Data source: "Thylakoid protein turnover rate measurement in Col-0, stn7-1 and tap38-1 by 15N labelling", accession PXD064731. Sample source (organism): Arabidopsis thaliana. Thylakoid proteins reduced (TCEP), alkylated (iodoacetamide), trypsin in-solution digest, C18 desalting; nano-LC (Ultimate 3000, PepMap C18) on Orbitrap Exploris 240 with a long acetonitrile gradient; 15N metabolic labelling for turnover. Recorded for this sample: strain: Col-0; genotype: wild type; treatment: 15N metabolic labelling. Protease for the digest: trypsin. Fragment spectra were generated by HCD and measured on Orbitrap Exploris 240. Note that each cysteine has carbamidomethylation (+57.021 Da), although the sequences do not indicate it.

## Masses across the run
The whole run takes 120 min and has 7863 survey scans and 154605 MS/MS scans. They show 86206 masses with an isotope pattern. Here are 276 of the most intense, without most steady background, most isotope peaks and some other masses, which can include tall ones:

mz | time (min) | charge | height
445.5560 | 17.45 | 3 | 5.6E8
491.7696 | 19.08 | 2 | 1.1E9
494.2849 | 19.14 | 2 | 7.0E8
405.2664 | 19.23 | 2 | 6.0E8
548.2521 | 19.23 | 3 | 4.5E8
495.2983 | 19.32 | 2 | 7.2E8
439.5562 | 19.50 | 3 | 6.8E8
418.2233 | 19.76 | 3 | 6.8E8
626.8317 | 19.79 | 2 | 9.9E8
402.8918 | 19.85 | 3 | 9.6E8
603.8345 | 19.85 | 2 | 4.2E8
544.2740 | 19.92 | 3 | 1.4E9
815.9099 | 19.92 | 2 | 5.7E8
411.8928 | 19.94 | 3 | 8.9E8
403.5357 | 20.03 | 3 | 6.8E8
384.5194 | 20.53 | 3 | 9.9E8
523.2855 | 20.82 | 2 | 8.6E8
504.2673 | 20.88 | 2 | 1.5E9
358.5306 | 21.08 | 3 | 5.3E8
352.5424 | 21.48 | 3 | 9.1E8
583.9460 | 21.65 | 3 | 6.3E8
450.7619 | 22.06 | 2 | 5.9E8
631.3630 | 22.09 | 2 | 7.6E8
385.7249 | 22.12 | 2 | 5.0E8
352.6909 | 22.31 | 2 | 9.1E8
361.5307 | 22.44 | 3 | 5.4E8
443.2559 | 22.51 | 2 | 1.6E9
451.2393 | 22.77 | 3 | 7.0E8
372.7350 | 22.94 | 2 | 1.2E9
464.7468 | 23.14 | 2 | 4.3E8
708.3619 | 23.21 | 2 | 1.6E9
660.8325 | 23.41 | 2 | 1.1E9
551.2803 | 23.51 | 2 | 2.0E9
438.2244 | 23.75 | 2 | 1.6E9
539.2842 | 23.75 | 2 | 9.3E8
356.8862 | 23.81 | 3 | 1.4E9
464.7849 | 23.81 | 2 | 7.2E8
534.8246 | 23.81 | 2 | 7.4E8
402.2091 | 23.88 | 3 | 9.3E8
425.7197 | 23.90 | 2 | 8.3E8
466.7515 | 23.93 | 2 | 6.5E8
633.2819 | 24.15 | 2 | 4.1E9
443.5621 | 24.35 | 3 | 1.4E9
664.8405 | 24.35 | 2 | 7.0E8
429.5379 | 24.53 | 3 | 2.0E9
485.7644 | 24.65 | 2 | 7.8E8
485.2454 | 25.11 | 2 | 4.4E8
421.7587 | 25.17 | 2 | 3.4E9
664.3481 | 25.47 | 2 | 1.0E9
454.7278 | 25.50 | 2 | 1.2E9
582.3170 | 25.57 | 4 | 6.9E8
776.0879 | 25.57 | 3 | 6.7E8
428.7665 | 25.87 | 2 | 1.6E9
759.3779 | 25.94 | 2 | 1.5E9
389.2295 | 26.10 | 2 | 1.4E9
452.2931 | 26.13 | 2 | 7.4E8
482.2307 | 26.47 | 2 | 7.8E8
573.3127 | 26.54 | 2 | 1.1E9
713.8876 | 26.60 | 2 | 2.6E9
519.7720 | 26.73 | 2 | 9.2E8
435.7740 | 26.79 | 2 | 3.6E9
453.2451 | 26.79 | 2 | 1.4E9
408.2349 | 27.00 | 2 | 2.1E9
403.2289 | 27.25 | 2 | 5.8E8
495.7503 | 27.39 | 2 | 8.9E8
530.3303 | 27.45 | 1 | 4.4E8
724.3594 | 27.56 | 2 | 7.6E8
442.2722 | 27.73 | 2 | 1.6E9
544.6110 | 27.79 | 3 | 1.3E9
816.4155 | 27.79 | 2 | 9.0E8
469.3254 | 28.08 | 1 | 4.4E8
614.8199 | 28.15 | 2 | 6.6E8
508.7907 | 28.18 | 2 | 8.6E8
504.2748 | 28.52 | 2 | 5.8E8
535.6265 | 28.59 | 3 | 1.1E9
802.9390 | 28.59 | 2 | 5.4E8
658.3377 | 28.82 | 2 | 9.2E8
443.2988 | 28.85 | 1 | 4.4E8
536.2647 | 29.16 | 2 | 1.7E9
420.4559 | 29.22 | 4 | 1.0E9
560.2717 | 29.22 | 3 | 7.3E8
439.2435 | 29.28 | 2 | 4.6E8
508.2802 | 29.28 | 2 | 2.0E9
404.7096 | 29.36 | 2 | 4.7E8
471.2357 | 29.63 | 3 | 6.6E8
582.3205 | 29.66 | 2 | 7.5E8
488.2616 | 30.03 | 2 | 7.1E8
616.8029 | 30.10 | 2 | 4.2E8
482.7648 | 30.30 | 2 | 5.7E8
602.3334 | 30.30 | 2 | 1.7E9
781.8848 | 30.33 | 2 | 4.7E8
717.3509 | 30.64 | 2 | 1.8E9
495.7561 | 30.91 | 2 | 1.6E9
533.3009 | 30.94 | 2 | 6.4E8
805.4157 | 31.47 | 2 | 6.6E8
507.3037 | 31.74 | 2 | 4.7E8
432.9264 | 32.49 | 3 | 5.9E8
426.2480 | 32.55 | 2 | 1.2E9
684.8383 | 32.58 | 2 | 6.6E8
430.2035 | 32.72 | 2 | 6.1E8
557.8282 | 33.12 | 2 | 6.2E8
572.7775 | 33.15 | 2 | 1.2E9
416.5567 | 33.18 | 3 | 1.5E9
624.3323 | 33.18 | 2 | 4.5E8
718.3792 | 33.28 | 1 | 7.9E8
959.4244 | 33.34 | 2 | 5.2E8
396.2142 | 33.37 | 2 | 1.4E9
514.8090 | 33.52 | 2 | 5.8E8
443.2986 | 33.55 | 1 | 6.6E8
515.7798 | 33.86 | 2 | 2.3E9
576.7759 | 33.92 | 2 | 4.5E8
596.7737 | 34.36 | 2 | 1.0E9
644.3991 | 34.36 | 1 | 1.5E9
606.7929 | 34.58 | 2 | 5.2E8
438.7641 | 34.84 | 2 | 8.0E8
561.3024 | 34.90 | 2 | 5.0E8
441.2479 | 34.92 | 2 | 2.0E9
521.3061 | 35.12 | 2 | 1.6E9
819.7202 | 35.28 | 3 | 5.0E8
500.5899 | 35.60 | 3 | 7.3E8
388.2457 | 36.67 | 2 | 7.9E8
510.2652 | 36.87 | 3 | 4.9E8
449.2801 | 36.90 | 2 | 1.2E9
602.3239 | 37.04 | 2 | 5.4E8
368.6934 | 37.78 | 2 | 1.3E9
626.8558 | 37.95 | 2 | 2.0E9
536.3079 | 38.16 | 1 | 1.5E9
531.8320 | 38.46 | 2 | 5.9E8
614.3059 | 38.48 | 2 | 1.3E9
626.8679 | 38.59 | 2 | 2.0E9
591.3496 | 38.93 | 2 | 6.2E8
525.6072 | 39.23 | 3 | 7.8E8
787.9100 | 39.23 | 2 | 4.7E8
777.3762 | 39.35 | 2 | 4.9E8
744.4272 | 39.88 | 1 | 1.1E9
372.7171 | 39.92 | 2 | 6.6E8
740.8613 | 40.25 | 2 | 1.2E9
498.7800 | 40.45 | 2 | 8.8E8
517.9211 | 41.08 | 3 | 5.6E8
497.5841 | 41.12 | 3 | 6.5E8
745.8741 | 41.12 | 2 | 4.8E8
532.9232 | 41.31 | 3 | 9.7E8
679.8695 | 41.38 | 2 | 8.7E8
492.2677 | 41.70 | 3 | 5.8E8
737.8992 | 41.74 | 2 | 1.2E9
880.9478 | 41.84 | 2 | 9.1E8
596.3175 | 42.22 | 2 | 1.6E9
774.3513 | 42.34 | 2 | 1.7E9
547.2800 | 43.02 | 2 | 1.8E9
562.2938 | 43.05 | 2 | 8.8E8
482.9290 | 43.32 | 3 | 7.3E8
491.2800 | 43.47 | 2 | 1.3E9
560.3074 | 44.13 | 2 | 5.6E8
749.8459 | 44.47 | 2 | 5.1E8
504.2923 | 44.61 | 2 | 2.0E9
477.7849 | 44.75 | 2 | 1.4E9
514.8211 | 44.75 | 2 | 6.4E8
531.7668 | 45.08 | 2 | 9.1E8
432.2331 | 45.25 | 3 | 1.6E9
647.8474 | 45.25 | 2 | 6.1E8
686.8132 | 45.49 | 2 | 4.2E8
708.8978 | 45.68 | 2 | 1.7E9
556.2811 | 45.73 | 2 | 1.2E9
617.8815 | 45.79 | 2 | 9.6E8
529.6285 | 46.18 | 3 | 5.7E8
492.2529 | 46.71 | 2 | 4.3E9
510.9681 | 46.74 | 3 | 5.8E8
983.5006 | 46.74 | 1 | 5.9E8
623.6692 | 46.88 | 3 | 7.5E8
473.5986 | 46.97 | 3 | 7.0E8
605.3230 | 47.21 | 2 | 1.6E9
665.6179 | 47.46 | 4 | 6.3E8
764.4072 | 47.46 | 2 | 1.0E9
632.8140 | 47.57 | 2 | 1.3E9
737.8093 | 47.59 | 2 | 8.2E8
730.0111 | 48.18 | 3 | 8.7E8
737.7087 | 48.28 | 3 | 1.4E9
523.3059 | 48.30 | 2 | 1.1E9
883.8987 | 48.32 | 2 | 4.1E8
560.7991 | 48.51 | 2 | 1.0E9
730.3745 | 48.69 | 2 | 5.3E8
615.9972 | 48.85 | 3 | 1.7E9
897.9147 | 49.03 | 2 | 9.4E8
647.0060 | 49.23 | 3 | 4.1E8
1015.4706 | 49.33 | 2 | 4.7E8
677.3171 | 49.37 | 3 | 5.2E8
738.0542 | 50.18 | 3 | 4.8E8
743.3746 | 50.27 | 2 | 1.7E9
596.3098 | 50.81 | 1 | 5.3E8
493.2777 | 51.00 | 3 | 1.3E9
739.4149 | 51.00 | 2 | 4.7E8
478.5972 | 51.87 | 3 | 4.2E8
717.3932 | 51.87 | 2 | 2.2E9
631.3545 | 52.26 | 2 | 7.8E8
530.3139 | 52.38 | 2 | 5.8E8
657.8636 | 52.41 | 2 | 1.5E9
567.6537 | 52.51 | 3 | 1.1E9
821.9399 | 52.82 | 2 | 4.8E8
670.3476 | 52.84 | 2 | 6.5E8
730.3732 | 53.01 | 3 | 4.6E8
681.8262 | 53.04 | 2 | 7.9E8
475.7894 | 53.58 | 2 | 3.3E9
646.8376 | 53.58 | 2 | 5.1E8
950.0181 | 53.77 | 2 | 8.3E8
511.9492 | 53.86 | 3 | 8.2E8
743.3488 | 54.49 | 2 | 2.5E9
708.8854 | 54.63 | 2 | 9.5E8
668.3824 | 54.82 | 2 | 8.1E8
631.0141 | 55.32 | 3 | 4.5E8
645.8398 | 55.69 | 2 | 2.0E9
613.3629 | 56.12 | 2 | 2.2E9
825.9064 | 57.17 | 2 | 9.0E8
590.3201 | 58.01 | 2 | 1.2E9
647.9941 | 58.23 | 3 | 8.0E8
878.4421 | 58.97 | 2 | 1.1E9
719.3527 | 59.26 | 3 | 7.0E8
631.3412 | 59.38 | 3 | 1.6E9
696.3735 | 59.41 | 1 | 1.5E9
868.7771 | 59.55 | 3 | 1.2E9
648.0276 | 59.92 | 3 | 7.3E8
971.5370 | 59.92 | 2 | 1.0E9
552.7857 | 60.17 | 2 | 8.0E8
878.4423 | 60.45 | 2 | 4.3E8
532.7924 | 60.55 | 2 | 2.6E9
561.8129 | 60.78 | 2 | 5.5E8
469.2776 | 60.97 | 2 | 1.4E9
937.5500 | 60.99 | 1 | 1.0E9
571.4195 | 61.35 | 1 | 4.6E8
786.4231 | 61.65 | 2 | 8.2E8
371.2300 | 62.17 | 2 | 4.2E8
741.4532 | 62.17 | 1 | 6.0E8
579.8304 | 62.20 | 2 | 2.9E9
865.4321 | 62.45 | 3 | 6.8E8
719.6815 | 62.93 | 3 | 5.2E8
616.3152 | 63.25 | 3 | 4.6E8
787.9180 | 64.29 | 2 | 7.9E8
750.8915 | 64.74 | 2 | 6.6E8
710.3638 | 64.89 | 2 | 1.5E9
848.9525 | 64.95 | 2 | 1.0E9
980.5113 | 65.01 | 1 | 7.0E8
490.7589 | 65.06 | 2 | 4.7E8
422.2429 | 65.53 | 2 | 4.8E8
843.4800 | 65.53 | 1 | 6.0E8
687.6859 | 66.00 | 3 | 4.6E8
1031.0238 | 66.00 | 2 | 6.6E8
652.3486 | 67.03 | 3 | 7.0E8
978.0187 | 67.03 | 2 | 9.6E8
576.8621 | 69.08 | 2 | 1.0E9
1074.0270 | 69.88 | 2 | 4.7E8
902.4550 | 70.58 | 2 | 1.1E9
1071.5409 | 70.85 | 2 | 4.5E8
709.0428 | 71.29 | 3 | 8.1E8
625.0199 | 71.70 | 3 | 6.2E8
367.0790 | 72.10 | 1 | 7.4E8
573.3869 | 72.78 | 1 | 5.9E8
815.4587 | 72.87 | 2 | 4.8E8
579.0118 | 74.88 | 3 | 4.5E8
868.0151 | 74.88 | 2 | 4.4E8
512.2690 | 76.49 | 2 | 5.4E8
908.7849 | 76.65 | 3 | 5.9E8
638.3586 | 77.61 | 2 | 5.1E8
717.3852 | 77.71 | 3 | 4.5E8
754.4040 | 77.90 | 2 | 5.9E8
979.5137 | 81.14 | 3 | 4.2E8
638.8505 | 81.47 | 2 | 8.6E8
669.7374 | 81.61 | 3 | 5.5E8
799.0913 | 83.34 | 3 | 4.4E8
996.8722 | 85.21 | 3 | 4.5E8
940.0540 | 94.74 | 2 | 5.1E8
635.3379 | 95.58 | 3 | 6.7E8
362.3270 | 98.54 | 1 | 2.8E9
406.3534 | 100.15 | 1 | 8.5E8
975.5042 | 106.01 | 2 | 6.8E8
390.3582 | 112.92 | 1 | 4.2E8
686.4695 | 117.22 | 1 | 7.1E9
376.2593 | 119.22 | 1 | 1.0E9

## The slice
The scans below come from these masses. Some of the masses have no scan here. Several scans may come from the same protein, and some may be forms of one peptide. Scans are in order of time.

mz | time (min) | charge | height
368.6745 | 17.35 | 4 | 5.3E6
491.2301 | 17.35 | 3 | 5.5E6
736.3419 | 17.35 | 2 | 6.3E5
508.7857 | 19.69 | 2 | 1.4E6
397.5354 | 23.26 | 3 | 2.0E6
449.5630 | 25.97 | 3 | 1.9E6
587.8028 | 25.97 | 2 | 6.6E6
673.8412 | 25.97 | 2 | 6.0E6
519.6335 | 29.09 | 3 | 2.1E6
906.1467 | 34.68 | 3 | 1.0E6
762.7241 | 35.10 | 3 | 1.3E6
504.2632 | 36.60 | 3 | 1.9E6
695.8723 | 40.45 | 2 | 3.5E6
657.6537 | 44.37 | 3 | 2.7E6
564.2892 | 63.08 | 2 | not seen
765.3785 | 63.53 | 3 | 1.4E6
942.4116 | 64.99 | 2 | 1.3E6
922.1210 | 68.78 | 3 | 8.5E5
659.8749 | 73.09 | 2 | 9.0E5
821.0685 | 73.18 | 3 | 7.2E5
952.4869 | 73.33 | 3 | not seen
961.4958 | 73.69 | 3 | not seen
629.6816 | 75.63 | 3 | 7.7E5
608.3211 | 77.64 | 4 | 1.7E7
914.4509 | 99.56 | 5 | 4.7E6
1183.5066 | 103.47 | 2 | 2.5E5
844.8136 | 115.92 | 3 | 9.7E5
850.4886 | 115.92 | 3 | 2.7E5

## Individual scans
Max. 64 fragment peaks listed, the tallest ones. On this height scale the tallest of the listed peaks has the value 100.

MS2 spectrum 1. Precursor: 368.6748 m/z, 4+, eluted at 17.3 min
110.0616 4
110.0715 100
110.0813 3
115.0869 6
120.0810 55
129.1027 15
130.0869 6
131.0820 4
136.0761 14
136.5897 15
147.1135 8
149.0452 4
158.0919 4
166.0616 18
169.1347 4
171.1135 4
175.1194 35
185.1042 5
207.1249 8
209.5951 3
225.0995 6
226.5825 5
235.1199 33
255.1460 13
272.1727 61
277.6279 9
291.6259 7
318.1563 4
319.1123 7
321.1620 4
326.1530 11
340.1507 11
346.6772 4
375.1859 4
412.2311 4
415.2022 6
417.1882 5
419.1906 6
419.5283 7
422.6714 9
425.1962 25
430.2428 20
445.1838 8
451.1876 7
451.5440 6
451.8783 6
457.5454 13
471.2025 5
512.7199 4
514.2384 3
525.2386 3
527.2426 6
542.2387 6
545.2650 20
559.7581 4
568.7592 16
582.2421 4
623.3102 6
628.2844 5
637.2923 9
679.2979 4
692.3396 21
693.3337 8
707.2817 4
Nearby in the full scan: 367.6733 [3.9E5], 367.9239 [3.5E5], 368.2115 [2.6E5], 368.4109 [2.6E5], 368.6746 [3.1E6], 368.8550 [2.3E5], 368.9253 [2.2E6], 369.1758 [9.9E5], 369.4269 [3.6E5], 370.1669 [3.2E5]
What each peak is: 175.12 (y1), 272.17 (y2), 136.59 (y2^2+), 430.24 (y4), 545.27 (y5), 692.34 (y6), 346.68 (y6^2+), 415.20 (y7^2+), 525.24 (y9^2+), 568.76 (y10^2+), 637.29 (y11^2+), 425.20 (y11^3+), 457.55 (y12^3+), 158.09 (y1-NH3), 255.15 (y2-NH3), 412.23 (y4-H2O), 559.76 (y10-H2O^2+), 628.28 (y11-H2O^2+), 318.16 (b3-H2O), 512.72 (b9-H2O^2+), 171.11 (a2), 207.12 (internal PH-CO), 225.10 (internal HS), 235.12 (internal PH), 445.18 (internal HSGY), 542.24 (internal PHSGY), 679.30 (internal PHSGYH), 110.07 (imm H), 120.08 (imm F), 136.08 (imm Y)
Best hit: TPHSGYHFDGTPR [99%]
From: Tocopherol cyclase, chloroplastic (VTE1, Q94FY7)

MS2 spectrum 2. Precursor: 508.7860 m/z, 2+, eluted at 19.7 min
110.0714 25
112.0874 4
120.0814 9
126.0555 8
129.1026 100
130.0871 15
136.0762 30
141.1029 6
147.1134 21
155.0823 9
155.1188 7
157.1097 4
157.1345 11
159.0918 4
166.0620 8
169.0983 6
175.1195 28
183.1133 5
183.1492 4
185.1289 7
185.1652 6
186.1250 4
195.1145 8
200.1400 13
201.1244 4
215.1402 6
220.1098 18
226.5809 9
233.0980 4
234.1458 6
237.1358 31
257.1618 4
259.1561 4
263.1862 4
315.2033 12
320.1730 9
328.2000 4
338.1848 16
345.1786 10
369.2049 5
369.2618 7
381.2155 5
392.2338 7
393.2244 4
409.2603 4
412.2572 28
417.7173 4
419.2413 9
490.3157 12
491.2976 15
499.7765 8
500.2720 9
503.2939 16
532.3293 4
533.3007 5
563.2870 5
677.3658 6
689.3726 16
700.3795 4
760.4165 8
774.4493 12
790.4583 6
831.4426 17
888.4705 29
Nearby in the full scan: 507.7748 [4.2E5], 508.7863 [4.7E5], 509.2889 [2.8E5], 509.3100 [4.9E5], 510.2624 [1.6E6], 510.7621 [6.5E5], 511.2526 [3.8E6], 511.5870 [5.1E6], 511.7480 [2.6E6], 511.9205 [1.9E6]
What each peak is: 175.12 (y1), 503.29 (y5), 689.37 (y6), 760.42 (y7), 831.44 (y8), 888.47 (y9), 186.13 (b2), 257.16 (b3), 328.20 (b4), 157.11 (y1-H2O), 169.10 (b2-NH3), 499.78 (p-H2O^2+), 500.27 (p-NH3^2+), 112.09 (imm R-NH3), 159.09 (imm W)
Best hit: KGAAWGASLR [99%]
From: Eukaryotic translation initiation factor isoform 4E (EIF(ISO)4E, O04663)

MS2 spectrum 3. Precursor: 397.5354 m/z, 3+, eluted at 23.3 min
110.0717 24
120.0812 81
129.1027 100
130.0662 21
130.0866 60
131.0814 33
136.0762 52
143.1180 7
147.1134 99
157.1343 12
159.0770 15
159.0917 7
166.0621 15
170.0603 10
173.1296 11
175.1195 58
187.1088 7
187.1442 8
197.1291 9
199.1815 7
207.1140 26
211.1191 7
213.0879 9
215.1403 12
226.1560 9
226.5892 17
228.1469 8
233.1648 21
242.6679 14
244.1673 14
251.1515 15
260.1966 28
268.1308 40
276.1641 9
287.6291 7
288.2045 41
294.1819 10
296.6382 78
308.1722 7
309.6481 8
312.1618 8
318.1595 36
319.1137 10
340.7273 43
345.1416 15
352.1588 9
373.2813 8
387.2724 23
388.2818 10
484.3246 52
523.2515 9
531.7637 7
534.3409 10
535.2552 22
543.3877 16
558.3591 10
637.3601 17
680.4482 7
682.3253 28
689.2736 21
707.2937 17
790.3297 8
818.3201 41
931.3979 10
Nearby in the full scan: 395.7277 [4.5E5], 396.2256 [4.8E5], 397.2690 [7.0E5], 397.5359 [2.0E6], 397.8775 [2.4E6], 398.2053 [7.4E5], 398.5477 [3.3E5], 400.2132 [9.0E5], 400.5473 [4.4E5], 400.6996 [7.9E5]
What each peak is: none
Best hit: no reliable match

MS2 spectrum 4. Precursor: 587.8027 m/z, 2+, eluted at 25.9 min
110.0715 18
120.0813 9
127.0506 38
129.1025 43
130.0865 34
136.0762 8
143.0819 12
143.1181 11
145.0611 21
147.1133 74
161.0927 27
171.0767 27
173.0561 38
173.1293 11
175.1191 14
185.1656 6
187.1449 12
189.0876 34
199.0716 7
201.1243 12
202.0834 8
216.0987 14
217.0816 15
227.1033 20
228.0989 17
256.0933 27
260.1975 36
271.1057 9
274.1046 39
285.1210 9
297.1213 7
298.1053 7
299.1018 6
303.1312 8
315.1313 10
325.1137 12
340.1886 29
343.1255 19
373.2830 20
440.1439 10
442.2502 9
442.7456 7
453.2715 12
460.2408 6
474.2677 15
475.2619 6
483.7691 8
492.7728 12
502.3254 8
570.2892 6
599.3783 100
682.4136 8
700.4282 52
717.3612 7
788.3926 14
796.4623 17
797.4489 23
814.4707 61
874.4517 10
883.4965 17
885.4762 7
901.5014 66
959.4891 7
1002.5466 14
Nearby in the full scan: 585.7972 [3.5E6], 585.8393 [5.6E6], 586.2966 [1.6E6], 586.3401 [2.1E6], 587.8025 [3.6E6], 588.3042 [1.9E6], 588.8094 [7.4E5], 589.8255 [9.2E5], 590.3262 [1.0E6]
What each peak is: 147.11 (y1), 260.20 (y2), 373.28 (y3), 502.33 (y4), 599.38 (y5), 700.43 (y6), 814.47 (y7), 901.50 (y8), 1002.55 (y9), 173.06 (b2), 274.10 (b3), 129.10 (y1-H2O), 130.09 (y1-NH3), 682.41 (y6-H2O), 796.46 (y7-H2O), 797.45 (y7-NH3), 883.50 (y8-H2O), 442.25 (y8-H2O^2+), 442.75 (y8-NH3^2+), 492.77 (y9-H2O^2+), 256.09 (b3-H2O), 343.13 (b4-H2O), 145.06 (a2), 161.09 (internal TS-CO), 171.08 (internal TS-H2O), 189.09 (internal TS), 199.07 (internal DT-H2O), 202.08 (internal SN), 216.10 (internal NT), 217.08 (internal DT), 227.10 (internal PE), 285.12 (internal TSN-H2O), 303.13 (internal TSN), 340.19 (internal PEL), 453.27 (internal PELL)
Best hit: GDTSNTPELLK [99%]
From: Tocopherol cyclase, chloroplastic (VTE1, Q94FY7)

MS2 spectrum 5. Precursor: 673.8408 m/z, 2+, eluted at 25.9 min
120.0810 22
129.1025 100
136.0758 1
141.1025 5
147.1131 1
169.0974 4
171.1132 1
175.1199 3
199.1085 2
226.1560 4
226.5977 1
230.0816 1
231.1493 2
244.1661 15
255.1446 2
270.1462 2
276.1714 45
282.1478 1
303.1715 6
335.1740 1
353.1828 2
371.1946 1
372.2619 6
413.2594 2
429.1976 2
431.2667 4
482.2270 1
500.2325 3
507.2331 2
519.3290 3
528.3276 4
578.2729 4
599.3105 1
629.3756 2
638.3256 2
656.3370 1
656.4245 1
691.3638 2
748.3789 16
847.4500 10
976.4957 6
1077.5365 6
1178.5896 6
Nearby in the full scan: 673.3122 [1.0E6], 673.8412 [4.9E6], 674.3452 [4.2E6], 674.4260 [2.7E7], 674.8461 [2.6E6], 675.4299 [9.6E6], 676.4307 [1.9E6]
What each peak is: 175.12 (y1), 507.23 (y4), 578.27 (y5), 691.36 (y6), 748.38 (y7), 847.45 (y8), 976.50 (y9), 1077.54 (y10), 1178.59 (y11), 638.33 (y12^2+), 169.10 (b2), 270.15 (b3), 371.19 (b4), 500.23 (b5), 599.31 (b6), 656.34 (b7), 353.18 (b4-H2O), 482.23 (b5-H2O), 141.10 (a2), 429.20 (internal PTTE)
Best hit: APTTEVGLATACR [99%]
From: Tocopherol cyclase, chloroplastic (VTE1, Q94FY7)

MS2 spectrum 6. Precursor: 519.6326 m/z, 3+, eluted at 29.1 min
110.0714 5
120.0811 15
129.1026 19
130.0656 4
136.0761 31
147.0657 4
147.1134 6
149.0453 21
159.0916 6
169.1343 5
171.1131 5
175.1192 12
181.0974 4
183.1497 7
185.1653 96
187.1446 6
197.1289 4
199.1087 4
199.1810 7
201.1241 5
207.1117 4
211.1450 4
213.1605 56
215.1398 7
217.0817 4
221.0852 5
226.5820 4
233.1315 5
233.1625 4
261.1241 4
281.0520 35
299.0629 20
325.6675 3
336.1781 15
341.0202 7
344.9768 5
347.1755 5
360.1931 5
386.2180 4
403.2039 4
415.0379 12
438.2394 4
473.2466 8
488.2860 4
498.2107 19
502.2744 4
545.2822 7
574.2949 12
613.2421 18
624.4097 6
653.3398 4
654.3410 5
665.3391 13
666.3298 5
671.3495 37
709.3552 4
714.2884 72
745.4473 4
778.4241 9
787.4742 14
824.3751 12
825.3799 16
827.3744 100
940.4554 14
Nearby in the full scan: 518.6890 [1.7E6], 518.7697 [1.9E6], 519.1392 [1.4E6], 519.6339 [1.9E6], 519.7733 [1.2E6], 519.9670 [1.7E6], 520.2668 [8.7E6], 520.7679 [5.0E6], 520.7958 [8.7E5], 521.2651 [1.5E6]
What each peak is: 175.12 (y1), 386.22 (y3), 473.25 (y4), 574.29 (y5), 671.35 (y6), 336.18 (y6^2+), 201.12 (b2), 624.41 (b6), 787.47 (b7), 653.34 (y6-H2O), 136.08 (imm Y)
Best hit: ISVKPVYVPTSPNR [99%]
From: Tocopherol cyclase, chloroplastic (VTE1, Q94FY7)

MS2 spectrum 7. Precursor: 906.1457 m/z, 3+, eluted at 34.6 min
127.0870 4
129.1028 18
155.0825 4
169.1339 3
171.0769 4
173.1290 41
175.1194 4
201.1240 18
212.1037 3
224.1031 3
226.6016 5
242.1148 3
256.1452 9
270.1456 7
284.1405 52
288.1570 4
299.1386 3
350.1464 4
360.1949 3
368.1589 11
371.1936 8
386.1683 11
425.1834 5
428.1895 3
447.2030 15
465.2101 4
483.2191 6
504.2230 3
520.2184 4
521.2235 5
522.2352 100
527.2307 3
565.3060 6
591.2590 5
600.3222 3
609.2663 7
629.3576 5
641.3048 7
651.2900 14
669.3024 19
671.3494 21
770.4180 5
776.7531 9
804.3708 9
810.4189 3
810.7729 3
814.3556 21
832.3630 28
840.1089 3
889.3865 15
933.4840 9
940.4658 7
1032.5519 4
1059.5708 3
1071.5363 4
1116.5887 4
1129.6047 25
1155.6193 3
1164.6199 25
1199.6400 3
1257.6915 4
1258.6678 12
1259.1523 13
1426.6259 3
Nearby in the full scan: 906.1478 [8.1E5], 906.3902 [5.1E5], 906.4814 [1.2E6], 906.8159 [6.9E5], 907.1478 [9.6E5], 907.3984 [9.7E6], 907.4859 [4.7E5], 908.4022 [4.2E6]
What each peak is: 175.12 (y1), 671.35 (y6), 770.42 (y7), 933.48 (y8), 1032.55 (y9), 1129.60 (y10), 565.31 (y10^2+), 1257.69 (y11), 629.36 (y11^2+), 1164.62 (y21^2+), 1258.67 (y23^2+), 201.12 (b2), 288.16 (b3), 1155.62 (y21-H2O^2+), 270.15 (b3-H2O), 371.19 (b4-H2O), 173.13 (a2), 299.14 (internal PNS), 360.19 (internal PVY)
Best hit: SISTPNSETDKISVKPVYVPTSPNR [90%]
From: Tocopherol cyclase, chloroplastic (VTE1, Q94FY7)

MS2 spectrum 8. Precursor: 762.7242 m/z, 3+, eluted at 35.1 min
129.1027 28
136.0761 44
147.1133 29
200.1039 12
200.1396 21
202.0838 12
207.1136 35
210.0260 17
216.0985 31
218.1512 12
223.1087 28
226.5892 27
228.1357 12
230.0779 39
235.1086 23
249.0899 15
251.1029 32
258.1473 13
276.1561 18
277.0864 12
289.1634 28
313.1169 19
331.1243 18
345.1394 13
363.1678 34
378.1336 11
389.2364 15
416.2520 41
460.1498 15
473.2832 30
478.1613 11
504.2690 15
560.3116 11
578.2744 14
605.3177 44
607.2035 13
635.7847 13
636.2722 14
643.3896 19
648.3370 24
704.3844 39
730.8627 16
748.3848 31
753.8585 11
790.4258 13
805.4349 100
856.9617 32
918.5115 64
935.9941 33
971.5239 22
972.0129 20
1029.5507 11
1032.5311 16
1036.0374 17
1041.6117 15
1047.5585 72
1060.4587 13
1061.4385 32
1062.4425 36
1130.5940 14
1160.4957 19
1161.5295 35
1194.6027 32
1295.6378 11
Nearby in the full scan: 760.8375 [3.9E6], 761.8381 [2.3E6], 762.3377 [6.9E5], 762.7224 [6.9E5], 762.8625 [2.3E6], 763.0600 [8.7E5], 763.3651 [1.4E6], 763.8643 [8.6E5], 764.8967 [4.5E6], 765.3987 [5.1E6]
What each peak is: 578.27 (y5), 748.38 (y7), 856.96 (y16^2+), 935.99 (y18^2+), 971.52 (y19^2+), 1036.04 (y20^2+), 216.10 (b2), 345.14 (b3), 605.32 (b12^2+)
Best hit: TNEAGTPLRAPTTEVGLATACR [90%]
From: Tocopherol cyclase, chloroplastic (VTE1, Q94FY7)
Further peaks fit a co-eluting peptide: NDTM[+15.9949]ELTVTDIEK [z=2] - 147.11 (y1), 230.08 (b2), 276.16 (y2), 331.12 (b3), 478.16 (b4), 504.27 (y4), 607.20 (b5), 704.38 (y6), 805.43 (y7), 918.51 (y8), 1047.56 (y9), 1194.60 (y10), 1295.64 (y11)

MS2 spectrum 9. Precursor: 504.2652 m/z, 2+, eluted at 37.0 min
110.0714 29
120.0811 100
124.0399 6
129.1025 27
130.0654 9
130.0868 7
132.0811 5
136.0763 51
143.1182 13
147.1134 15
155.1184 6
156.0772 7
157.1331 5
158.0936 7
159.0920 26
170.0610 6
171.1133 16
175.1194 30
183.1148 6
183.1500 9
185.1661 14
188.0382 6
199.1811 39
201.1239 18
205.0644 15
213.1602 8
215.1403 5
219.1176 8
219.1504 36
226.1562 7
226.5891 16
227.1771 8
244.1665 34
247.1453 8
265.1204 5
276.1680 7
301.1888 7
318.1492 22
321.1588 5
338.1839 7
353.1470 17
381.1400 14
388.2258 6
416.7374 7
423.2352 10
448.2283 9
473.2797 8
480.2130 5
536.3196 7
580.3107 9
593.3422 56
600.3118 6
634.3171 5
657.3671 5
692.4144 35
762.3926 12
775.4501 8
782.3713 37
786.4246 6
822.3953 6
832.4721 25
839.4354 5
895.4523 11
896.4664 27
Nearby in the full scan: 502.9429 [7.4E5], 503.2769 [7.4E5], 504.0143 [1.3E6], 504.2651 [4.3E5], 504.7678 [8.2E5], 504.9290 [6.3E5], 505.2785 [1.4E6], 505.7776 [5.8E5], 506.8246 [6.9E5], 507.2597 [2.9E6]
What each peak is: none
Best hit: unidentified

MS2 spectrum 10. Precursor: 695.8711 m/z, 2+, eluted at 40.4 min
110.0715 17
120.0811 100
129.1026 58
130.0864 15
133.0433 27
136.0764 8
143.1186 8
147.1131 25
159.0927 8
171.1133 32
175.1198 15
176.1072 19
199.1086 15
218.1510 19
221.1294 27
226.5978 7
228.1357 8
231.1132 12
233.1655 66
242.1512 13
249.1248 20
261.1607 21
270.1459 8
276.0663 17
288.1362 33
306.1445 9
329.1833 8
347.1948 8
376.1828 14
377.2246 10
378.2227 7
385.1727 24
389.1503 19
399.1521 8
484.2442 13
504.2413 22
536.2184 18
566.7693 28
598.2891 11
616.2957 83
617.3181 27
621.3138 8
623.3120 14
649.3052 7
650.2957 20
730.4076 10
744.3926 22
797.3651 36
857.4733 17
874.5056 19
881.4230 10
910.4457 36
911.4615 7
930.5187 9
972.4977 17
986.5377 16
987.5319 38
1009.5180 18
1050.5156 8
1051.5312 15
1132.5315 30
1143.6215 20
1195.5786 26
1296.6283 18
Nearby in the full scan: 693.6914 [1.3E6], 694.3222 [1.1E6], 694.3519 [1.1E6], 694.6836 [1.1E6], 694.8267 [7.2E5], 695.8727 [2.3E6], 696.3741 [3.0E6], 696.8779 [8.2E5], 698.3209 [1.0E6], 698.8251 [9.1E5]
What each peak is: 147.11 (y1), 376.18 (y3), 504.24 (y5), 617.32 (y6), 730.41 (y7), 986.54 (y10), 249.12 (b2), 306.14 (b3), 129.10 (y1-H2O), 130.09 (y1-NH3), 231.11 (b2-H2O), 288.14 (b3-H2O), 221.13 (a2), 228.14 (internal VGA), 242.15 (internal LGA), 120.08 (imm F)
Best hit: FTGVGAQILGANDK [99%]
From: Tocopherol cyclase, chloroplastic (VTE1, Q94FY7)

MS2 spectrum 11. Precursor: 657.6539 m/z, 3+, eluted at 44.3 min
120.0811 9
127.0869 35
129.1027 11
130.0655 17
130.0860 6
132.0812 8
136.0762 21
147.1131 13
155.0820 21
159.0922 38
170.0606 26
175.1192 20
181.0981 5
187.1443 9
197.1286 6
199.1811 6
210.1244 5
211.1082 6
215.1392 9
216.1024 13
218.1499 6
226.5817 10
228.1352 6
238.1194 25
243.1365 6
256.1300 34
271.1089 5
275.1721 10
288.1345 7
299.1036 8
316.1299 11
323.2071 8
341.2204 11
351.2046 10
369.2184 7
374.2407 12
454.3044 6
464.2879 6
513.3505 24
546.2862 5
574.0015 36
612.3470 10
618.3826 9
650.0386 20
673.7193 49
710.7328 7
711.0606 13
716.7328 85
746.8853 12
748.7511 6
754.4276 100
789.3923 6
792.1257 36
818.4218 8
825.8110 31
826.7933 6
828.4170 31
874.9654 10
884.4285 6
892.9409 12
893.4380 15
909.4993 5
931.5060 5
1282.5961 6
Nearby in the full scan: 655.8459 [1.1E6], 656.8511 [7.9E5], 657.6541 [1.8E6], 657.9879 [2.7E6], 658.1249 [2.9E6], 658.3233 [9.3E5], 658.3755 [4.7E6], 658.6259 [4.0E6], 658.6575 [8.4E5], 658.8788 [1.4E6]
What each peak is: 147.11 (y1), 218.15 (y2), 275.17 (y3), 374.24 (y4), 546.29 (y6), 789.39 (y8), 746.89 (y14^2+), 828.42 (y15^2+), 892.94 (y16^2+), 316.13 (b2), 129.10 (y1-H2O), 130.09 (y1-NH3), 884.43 (y16-NH3^2+), 288.13 (a2), 136.08 (imm Y), 159.09 (imm W), 893.44 (y16^2+ isotope)
Best hit: WEYSTRPVYGWGDVGAK [99%]
From: Tocopherol cyclase, chloroplastic (VTE1, Q94FY7)

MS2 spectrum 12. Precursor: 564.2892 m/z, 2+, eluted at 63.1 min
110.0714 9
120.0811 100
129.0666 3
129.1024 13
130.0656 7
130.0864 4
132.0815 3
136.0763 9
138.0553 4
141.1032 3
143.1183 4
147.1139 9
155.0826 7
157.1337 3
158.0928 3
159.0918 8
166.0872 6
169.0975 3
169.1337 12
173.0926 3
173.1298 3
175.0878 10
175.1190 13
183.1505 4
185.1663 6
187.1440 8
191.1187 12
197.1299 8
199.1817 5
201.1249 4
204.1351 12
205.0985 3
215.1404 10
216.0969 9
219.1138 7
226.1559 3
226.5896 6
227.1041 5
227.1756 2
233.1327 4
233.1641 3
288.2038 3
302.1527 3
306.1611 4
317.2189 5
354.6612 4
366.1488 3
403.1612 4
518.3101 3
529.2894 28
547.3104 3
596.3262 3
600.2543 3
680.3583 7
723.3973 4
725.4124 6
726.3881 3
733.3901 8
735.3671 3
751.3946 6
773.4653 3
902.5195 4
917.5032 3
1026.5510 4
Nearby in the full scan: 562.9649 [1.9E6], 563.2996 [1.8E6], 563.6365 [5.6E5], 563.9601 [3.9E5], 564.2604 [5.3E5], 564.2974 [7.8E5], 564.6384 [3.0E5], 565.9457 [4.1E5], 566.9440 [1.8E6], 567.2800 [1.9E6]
What each peak is: 175.12 (y1), 529.29 (y4), 725.41 (y6), 403.16 (b4), 158.09 (y1-NH3), 302.15 (internal FGP), 120.08 (imm F), 159.09 (imm W)
Best hit: [-17.0265]-QSFGPVPAWR [90%]
From: TraB family protein (MSG15.11, Q9FJ89)

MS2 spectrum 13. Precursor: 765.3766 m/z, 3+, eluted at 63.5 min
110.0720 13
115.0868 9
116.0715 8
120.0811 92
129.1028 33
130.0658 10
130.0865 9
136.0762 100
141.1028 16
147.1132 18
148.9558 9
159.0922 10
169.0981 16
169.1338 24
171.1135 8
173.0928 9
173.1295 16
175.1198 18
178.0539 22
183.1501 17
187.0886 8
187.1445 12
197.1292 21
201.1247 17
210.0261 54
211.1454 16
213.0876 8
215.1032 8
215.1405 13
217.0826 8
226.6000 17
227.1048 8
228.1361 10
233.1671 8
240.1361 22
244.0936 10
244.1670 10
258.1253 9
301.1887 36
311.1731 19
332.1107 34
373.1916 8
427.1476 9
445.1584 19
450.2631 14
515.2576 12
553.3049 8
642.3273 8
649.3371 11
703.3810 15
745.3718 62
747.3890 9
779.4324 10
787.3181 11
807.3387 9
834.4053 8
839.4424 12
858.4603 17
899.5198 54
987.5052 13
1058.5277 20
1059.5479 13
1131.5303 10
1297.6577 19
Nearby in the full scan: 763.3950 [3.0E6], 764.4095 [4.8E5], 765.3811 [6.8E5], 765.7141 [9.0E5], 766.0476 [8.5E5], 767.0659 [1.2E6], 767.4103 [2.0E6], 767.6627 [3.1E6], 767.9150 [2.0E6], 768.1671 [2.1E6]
What each peak is: 147.11 (y1), 745.37 (y7), 373.19 (y7^2+), 858.46 (y8), 987.51 (y9), 1297.66 (y13), 649.34 (y13^2+), 215.10 (b2), 445.16 (b4), 787.32 (b7), 129.10 (y1-H2O), 130.09 (y1-NH3), 427.15 (b4-H2O)
Best hit: [+42.0106]-ATDDVNEPLPAAAELPATEAEK [90%]
From: Eukaryotic translation initiation factor isoform 4E (EIF(ISO)4E, O04663)

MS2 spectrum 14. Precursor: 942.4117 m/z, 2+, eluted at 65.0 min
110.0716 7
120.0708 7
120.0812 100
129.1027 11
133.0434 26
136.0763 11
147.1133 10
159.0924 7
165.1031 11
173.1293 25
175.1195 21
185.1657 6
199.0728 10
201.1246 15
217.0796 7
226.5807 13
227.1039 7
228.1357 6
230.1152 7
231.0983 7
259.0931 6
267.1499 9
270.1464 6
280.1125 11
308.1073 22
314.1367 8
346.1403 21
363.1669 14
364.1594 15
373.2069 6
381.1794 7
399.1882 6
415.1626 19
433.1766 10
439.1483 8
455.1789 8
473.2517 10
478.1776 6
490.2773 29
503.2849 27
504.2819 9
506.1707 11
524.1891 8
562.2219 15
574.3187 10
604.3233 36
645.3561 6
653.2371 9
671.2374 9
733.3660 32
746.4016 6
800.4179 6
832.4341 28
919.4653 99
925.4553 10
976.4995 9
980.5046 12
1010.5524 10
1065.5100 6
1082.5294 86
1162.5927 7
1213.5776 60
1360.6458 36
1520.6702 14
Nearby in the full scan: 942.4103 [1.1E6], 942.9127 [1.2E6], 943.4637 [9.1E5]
What each peak is: 175.12 (y1), 490.28 (y4), 604.32 (y5), 733.37 (y6), 832.43 (y7), 919.47 (y8), 1082.53 (y9), 1213.58 (y10), 1360.65 (y11), 1520.67 (y12), 217.08 (b2), 524.19 (b4), 473.25 (y4-NH3), 1065.51 (y9-NH3), 199.07 (b2-H2O), 346.14 (b3-H2O), 506.17 (b4-H2O), 653.24 (b5-H2O), 280.11 (internal FC-CO), 308.11 (internal FC), 439.15 (internal CFM), 455.18 (internal FCF), 120.08 (imm F), 133.04 (imm C(cam)), 136.08 (imm Y)
Best hit: ESFCFMYSVENPAFR [99%]
From: Tocopherol cyclase, chloroplastic (VTE1, Q94FY7)
Further peaks fit a co-eluting peptide: TVTETAVATSVTETSVATSVPETAVATSVTETAAPATSK [z=4] - 147.11 (y1), 201.12 (b2), 503.28 (y5), 574.32 (y6), 645.36 (y7), 746.40 (y8), 976.50 (y10), 1162.59 (y12)

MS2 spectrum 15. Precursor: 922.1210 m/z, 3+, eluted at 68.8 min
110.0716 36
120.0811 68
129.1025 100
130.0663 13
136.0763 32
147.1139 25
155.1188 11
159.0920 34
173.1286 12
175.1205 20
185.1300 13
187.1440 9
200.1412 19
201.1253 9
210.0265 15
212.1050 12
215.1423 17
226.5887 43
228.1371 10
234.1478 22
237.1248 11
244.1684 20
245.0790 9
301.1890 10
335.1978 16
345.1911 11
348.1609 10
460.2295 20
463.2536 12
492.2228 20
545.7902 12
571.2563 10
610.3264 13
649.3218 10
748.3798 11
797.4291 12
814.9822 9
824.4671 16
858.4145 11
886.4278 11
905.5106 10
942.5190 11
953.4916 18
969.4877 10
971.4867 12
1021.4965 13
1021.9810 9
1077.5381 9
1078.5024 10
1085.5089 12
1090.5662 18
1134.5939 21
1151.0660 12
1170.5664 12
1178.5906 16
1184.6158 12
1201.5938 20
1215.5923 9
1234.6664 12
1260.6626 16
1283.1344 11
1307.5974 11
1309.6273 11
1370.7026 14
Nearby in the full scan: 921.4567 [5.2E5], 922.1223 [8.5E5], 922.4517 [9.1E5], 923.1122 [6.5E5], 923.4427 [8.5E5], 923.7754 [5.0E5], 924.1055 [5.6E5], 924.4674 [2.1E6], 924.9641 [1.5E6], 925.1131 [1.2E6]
What each peak is: 147.11 (y1), 234.15 (y2), 335.20 (y3), 463.25 (y4), 610.33 (y5), 824.47 (y7), 953.49 (y8), 1090.57 (y9), 545.79 (y9^2+), 1260.66 (y11), 797.43 (y13^2+), 200.14 (b2), 1170.57 (b10), 1077.54 (b18^2+), 1151.07 (b19^2+), 129.10 (y1-H2O), 159.09 (y3-H2O^2+), 1309.63 (y22-NH3^2+), 345.19 (b3-H2O), 110.07 (imm H), 120.08 (imm F), 136.08 (imm Y)
Best hit: KAYTFDTVEDFWGLHETIFQTSK with an M+1 precursor [90%]
From: Eukaryotic translation initiation factor isoform 4E (EIF(ISO)4E, O04663)

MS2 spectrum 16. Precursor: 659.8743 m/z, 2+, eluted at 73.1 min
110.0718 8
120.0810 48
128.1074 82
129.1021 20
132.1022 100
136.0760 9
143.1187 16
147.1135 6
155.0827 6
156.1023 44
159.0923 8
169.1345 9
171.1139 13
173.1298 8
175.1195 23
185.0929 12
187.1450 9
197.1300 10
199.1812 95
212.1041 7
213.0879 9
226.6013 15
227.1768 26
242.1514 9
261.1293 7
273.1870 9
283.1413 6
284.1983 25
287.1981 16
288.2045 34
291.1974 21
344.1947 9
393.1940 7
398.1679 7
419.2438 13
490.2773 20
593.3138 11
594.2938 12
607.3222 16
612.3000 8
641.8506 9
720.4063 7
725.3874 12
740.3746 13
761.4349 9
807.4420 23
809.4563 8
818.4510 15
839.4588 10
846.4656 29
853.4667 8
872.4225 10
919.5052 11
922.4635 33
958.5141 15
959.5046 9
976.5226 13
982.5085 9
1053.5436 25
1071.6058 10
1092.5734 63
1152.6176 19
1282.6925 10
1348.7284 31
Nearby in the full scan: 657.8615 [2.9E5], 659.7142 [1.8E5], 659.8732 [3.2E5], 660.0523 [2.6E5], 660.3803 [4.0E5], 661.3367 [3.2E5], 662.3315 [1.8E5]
What each peak is: 175.12 (y1), 288.20 (y2), 607.32 (y5), 720.41 (y6), 807.44 (y7), 922.46 (y8), 1092.57 (y10), 227.18 (b2), 284.20 (b3), 199.18 (a2), 120.08 (imm F)
Best hit: LIGIDSLGFDLR [99%]
From: Uncharacterized protein At3g49140 (At3g49140, Q0WMN5)

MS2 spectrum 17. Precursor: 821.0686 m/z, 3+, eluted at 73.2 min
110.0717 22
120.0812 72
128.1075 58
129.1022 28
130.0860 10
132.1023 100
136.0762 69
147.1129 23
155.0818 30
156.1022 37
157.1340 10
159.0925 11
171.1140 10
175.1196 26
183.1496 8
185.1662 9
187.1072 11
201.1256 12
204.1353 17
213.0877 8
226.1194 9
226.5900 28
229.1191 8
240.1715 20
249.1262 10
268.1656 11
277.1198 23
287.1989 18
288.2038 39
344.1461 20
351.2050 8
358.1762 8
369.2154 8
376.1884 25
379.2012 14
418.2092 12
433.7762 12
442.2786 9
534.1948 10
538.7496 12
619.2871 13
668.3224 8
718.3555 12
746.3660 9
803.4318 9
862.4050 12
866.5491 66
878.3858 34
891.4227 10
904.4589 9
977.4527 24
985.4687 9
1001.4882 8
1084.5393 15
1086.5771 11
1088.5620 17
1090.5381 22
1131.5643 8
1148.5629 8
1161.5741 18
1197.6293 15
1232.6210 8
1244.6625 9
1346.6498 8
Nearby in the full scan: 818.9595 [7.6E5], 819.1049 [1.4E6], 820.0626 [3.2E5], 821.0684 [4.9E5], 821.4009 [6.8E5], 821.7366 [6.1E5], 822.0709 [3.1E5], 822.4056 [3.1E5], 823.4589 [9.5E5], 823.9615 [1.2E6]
What each peak is: 147.11 (y1), 204.14 (y2), 619.29 (y5), 718.36 (y6), 878.39 (y7), 977.45 (y8), 1090.54 (y9), 1161.57 (y10), 1232.62 (y11), 1346.65 (y12), 985.47 (y17^2+), 379.20 (b4), 129.10 (y1-H2O), 130.09 (y1-NH3), 187.11 (y2-NH3), 351.21 (a4), 268.17 (internal LPG), 369.22 (internal PGLT), 110.07 (imm H), 136.08 (imm Y)
Best hit: [-17.0265]-QLPGLTETYENAALVCVHYDGK [99%]
From: Tocopherol cyclase, chloroplastic (VTE1, Q94FY7)

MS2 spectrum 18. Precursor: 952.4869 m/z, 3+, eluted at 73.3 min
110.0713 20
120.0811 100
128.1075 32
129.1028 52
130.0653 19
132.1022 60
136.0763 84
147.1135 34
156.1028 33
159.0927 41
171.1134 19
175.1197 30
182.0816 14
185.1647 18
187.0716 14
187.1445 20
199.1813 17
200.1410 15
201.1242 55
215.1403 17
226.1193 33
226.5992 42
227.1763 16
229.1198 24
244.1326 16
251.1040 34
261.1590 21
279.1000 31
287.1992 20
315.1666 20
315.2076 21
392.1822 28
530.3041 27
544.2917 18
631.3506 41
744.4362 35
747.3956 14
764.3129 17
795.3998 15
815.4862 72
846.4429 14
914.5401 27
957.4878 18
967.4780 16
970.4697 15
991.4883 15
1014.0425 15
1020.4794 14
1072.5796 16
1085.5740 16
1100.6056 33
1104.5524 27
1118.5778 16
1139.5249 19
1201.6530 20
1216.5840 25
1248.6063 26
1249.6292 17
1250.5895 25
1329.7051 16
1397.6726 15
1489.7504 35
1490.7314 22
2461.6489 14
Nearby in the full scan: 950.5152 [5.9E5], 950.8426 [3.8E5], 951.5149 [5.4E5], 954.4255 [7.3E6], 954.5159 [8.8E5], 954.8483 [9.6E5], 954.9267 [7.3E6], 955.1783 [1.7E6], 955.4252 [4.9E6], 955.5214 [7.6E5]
What each peak is: 175.12 (y1), 530.30 (y6), 631.35 (y7), 744.44 (y8), 914.54 (y10), 1100.61 (y12), 1201.65 (y13), 1329.71 (y15), 747.40 (b5), 1248.61 (b9), 120.08 (imm F), 159.09 (imm W)
Best hit: KWFWVQCNVFEGATGEVALTAGGGLR with an M+2 precursor [90%]
From: Tocopherol cyclase, chloroplastic (VTE1, Q94FY7)

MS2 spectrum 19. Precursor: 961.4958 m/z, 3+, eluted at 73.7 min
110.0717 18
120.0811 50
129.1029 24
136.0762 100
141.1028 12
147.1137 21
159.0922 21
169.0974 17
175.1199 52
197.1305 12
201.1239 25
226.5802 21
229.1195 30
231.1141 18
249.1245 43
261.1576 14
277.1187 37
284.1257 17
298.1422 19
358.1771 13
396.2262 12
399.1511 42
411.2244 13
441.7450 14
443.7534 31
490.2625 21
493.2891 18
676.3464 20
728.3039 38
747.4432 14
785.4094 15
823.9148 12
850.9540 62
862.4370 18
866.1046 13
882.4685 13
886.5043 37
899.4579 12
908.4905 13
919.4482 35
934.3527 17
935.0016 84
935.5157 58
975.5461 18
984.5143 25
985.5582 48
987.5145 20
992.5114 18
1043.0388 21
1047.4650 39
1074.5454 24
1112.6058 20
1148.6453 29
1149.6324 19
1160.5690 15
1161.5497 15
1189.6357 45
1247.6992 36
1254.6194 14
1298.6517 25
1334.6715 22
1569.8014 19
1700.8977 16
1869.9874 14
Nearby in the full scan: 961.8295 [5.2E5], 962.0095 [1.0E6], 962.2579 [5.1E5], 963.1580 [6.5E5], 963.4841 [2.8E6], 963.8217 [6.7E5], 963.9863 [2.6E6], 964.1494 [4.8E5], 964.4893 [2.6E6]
What each peak is: 175.12 (y1), 987.51 (y9), 1074.55 (y10), 1569.80 (y15), 785.41 (y15^2+), 984.51 (y18^2+), 1189.64 (y22^2+), 277.12 (b2), 882.47 (y17-H2O^2+), 358.18 (b3-H2O), 249.12 (a2), 298.14 (internal PEA), 411.22 (internal PEAI), 110.07 (imm H), 120.08 (imm F), 159.09 (imm W)
Best hit: EFVEPEAIWLVGTSHISPESASIVER [90%]
From: TraB family protein (MSG15.11, Q9FJ89)

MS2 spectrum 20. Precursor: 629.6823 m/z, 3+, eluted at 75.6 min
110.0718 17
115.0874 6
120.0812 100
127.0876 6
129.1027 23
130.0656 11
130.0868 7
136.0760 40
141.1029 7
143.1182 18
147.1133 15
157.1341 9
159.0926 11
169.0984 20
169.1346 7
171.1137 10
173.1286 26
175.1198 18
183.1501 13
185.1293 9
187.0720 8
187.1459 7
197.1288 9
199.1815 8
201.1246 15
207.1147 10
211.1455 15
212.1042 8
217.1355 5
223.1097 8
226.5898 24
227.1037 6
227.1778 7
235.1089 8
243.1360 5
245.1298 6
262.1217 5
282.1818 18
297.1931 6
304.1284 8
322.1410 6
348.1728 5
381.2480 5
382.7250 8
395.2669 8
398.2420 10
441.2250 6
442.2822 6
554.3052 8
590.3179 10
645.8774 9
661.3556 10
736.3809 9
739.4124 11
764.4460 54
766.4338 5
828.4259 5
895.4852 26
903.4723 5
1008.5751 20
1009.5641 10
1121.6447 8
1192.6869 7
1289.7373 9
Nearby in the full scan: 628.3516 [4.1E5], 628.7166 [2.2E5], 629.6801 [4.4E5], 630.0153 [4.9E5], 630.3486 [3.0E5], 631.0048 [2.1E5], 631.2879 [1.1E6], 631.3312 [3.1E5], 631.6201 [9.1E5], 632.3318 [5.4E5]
What each peak is: 175.12 (y1), 441.23 (y3), 554.31 (y4), 764.45 (y6), 382.73 (y6^2+), 895.49 (y7), 1008.58 (y8), 1121.64 (y9), 1192.69 (y10), 1289.74 (y11), 201.12 (b2), 173.13 (a2), 141.10 (internal PA-CO), 157.13 (internal AL-CO), 169.10 (internal PA), 183.15 (internal PL-CO), 185.13 (internal AL), 199.18 (internal LL-CO), 207.11 (internal SF-CO), 211.15 (internal PL), 227.18 (internal LL), 235.11 (internal SF), 282.18 (internal PAL), 304.13 (internal SFS-H2O), 322.14 (internal SFS), 395.27 (internal PALL), 110.07 (imm H), 120.08 (imm F), 136.08 (imm Y)
Best hit: LSFSYPALLMPLIHER [50%] / LSFSYPALIMPLIHER [50%]
From: TraB family protein (MSG15.11, Q9FJ89)

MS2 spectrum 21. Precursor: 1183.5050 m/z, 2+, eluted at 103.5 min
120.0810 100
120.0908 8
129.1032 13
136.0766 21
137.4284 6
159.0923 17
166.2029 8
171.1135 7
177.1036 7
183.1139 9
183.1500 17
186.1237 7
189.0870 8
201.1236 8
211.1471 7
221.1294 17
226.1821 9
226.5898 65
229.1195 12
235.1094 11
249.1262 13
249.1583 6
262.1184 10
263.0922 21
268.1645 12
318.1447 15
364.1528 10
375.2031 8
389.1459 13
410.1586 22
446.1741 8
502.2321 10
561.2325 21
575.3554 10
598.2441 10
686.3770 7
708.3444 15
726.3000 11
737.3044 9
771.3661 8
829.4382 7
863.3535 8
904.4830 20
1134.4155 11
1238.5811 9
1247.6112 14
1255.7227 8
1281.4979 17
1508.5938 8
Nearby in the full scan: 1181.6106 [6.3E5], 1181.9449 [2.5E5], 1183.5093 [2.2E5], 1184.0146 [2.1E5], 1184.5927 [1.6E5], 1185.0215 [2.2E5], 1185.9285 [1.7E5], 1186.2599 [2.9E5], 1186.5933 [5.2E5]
What each peak is: 263.09 (y2), 410.16 (y3), 598.24 (y5), 229.12 (b2), 502.23 (b4), 1134.42 (b11), 1281.50 (b12), 1508.59 (b15), 201.12 (a2), 262.12 (internal GGF), 364.15 (internal TFD), 375.20 (internal GFIG), 446.17 (internal LCGD), 120.08 (imm F)
Best hit: EVLCGDCN[+0.9840]GAGFIGGFLSTFDE [80%] / anything else [20%]
From: Protein BUNDLE SHEATH DEFECTIVE 2, chloroplastic (BSD2, Q9SN73), if the peptide is right

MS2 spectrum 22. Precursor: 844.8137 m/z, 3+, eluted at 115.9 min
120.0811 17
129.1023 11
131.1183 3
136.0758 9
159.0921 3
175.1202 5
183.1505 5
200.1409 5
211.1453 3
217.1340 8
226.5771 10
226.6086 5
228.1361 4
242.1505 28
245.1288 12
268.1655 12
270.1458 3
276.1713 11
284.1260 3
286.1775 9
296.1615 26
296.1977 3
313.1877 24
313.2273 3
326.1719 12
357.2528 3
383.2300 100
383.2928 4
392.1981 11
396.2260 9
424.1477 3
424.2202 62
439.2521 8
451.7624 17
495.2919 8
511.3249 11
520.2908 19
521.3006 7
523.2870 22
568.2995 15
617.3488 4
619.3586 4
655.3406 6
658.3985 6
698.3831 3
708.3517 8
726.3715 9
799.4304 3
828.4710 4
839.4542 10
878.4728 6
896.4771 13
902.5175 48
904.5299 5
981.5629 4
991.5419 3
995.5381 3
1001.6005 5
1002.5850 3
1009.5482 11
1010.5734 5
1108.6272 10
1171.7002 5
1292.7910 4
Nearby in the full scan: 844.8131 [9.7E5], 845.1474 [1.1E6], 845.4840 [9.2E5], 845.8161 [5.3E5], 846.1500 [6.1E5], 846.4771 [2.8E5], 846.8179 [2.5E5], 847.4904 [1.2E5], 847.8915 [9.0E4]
What each peak is: 286.18 (y3), 383.23 (y4), 511.32 (y5), 658.40 (y6), 902.52 (y8), 451.76 (y8^2+), 1171.70 (y11), 296.16 (b3), 424.22 (b4), 523.29 (b5), 268.17 (a3), 396.23 (a4), 495.29 (a5), 183.15 (internal PL-CO), 200.14 (internal QV-CO), 211.15 (internal PL), 217.13 (internal PF-CO), 228.14 (internal QV), 242.15 (internal LQ), 245.13 (internal PF), 276.17 (internal FK), 313.19 (internal ALQ), 326.17 (internal PLD), 392.20 (internal PFF), 520.29 (internal PFFK), 568.30 (internal PLDLE), 617.35 (internal PFFKP), 120.08 (imm F)
Best hit: [-17.0265]-QALQVPLDLESALGLVPFFKPPGL [90%]
From: Tocopherol cyclase, chloroplastic (VTE1, Q94FY7)

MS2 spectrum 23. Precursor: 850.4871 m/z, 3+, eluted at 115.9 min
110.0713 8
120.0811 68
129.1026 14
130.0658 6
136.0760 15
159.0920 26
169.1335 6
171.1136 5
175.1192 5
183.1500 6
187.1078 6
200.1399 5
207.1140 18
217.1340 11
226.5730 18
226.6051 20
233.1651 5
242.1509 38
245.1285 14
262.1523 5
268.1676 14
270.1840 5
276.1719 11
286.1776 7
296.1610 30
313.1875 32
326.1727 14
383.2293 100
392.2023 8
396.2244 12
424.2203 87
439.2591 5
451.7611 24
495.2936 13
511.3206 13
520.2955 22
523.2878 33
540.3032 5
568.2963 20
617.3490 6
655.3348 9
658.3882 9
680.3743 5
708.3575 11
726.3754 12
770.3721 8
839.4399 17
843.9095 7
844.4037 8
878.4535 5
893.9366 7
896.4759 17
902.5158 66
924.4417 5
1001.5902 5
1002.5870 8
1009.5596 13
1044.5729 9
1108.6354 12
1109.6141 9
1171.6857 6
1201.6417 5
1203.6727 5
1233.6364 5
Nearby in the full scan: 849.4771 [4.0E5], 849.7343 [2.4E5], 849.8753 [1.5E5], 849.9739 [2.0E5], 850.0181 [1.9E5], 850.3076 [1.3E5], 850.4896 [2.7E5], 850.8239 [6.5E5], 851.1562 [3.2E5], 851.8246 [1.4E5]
Against scan 22, the neutral mass is about 17.02 Da heavier. The peaks in common include that scan's y3, y4, y5, y6, y8, y8^2+ and y11. Moved by the same mass: scan 22's b3 to 313.19.
What each peak is: 286.18 (y3), 383.23 (y4), 511.32 (y5), 658.39 (y6), 902.52 (y8), 451.76 (y8^2+), 1001.59 (y9), 1171.69 (y11), 313.19 (b3), 171.11 (y2-H2O), 268.17 (y3-H2O), 296.16 (b3-NH3), 424.22 (b4-NH3), 523.29 (b5-NH3), 217.13 (internal PF-CO), 242.15 (internal LQ), 245.13 (internal PF), 270.18 (internal GLV), 276.17 (internal FK), 326.17 (internal PLD), 439.26 (internal PLDL), 520.30 (internal PFFK), 568.30 (internal PLDLE), 617.35 (internal PFFKP), 655.33 (internal PLDLES), 120.08 (imm F)
Best hit: QALQVPLDLESALGLVPFFKPPGL [90%]
From: Tocopherol cyclase, chloroplastic (VTE1, Q94FY7)

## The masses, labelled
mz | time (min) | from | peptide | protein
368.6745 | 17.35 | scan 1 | TPHSGYHFDGTPR | VTE1
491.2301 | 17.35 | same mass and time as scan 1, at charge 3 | TPHSGYHFDGTPR | VTE1
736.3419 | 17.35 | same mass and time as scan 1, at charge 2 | TPHSGYHFDGTPR | VTE1
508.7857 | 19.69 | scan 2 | KGAAWGASLR | EIF(ISO)4E
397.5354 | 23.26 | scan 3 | no label | -
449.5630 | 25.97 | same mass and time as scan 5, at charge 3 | APTTEVGLATACR | VTE1
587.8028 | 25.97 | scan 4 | GDTSNTPELLK | VTE1
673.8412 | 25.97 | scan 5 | APTTEVGLATACR | VTE1
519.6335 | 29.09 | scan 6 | ISVKPVYVPTSPNR | VTE1
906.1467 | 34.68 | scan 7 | SISTPNSETDKISVKPVYVPTSPNR | VTE1
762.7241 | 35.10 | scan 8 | TNEAGTPLRAPTTEVGLATACR | VTE1
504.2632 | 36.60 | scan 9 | no label | -
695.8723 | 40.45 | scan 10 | FTGVGAQILGANDK | VTE1
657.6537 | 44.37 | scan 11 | WEYSTRPVYGWGDVGAK | VTE1
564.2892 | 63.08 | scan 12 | [-17.0265]-QSFGPVPAWR | MSG15.11
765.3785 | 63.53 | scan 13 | [+42.0106]-ATDDVNEPLPAAAELPATEAEK | EIF(ISO)4E
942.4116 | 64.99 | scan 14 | ESFCFMYSVENPAFR | VTE1
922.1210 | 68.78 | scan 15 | KAYTFDTVEDFWGLHETIFQTSK with an M+1 precursor | EIF(ISO)4E
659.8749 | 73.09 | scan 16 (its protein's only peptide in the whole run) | LIGIDSLGFDLR | At3g49140 (rests on one peptide)
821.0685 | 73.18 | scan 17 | [-17.0265]-QLPGLTETYENAALVCVHYDGK | VTE1
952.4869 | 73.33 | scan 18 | KWFWVQCNVFEGATGEVALTAGGGLR with an M+2 precursor | VTE1
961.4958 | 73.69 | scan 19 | EFVEPEAIWLVGTSHISPESASIVER | MSG15.11
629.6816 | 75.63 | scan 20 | LSFSYPALLMPLIHER (I or L uncertain) | MSG15.11
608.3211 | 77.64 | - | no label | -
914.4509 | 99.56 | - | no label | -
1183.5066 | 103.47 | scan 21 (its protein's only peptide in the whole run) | EVLCGDCN[+0.9840]GAGFIGGFLSTFDE (uncertain) | BSD2, if the peptide is right (rests on one peptide)
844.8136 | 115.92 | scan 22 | [-17.0265]-QALQVPLDLESALGLVPFFKPPGL | VTE1
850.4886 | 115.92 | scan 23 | QALQVPLDLESALGLVPFFKPPGL | VTE1

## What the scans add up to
- Scans 1, 4, 5, 6, 7, 8, 10, 11, 14, 17, 18, 22 and 23: 12 peptides of Tocopherol cyclase, chloroplastic (VTE1, Q94FY7). These scans cover residues 49-73, 77-89, 106-120, 135-148, 227-243, 301-348, 386-407 and 454-488 of its 488 residues.
- Scans 2, 13 and 15: 3 peptides of Eukaryotic translation initiation factor isoform 4E (EIF(ISO)4E, O04663). These scans cover residues 2-23 and 42-74 of its 198 residues.
- Scans 12, 19 and 20: 3 peptides of TraB family protein (MSG15.11, Q9FJ89). These scans cover residues 76-85, 87-112 and 288-303 of its 402 residues.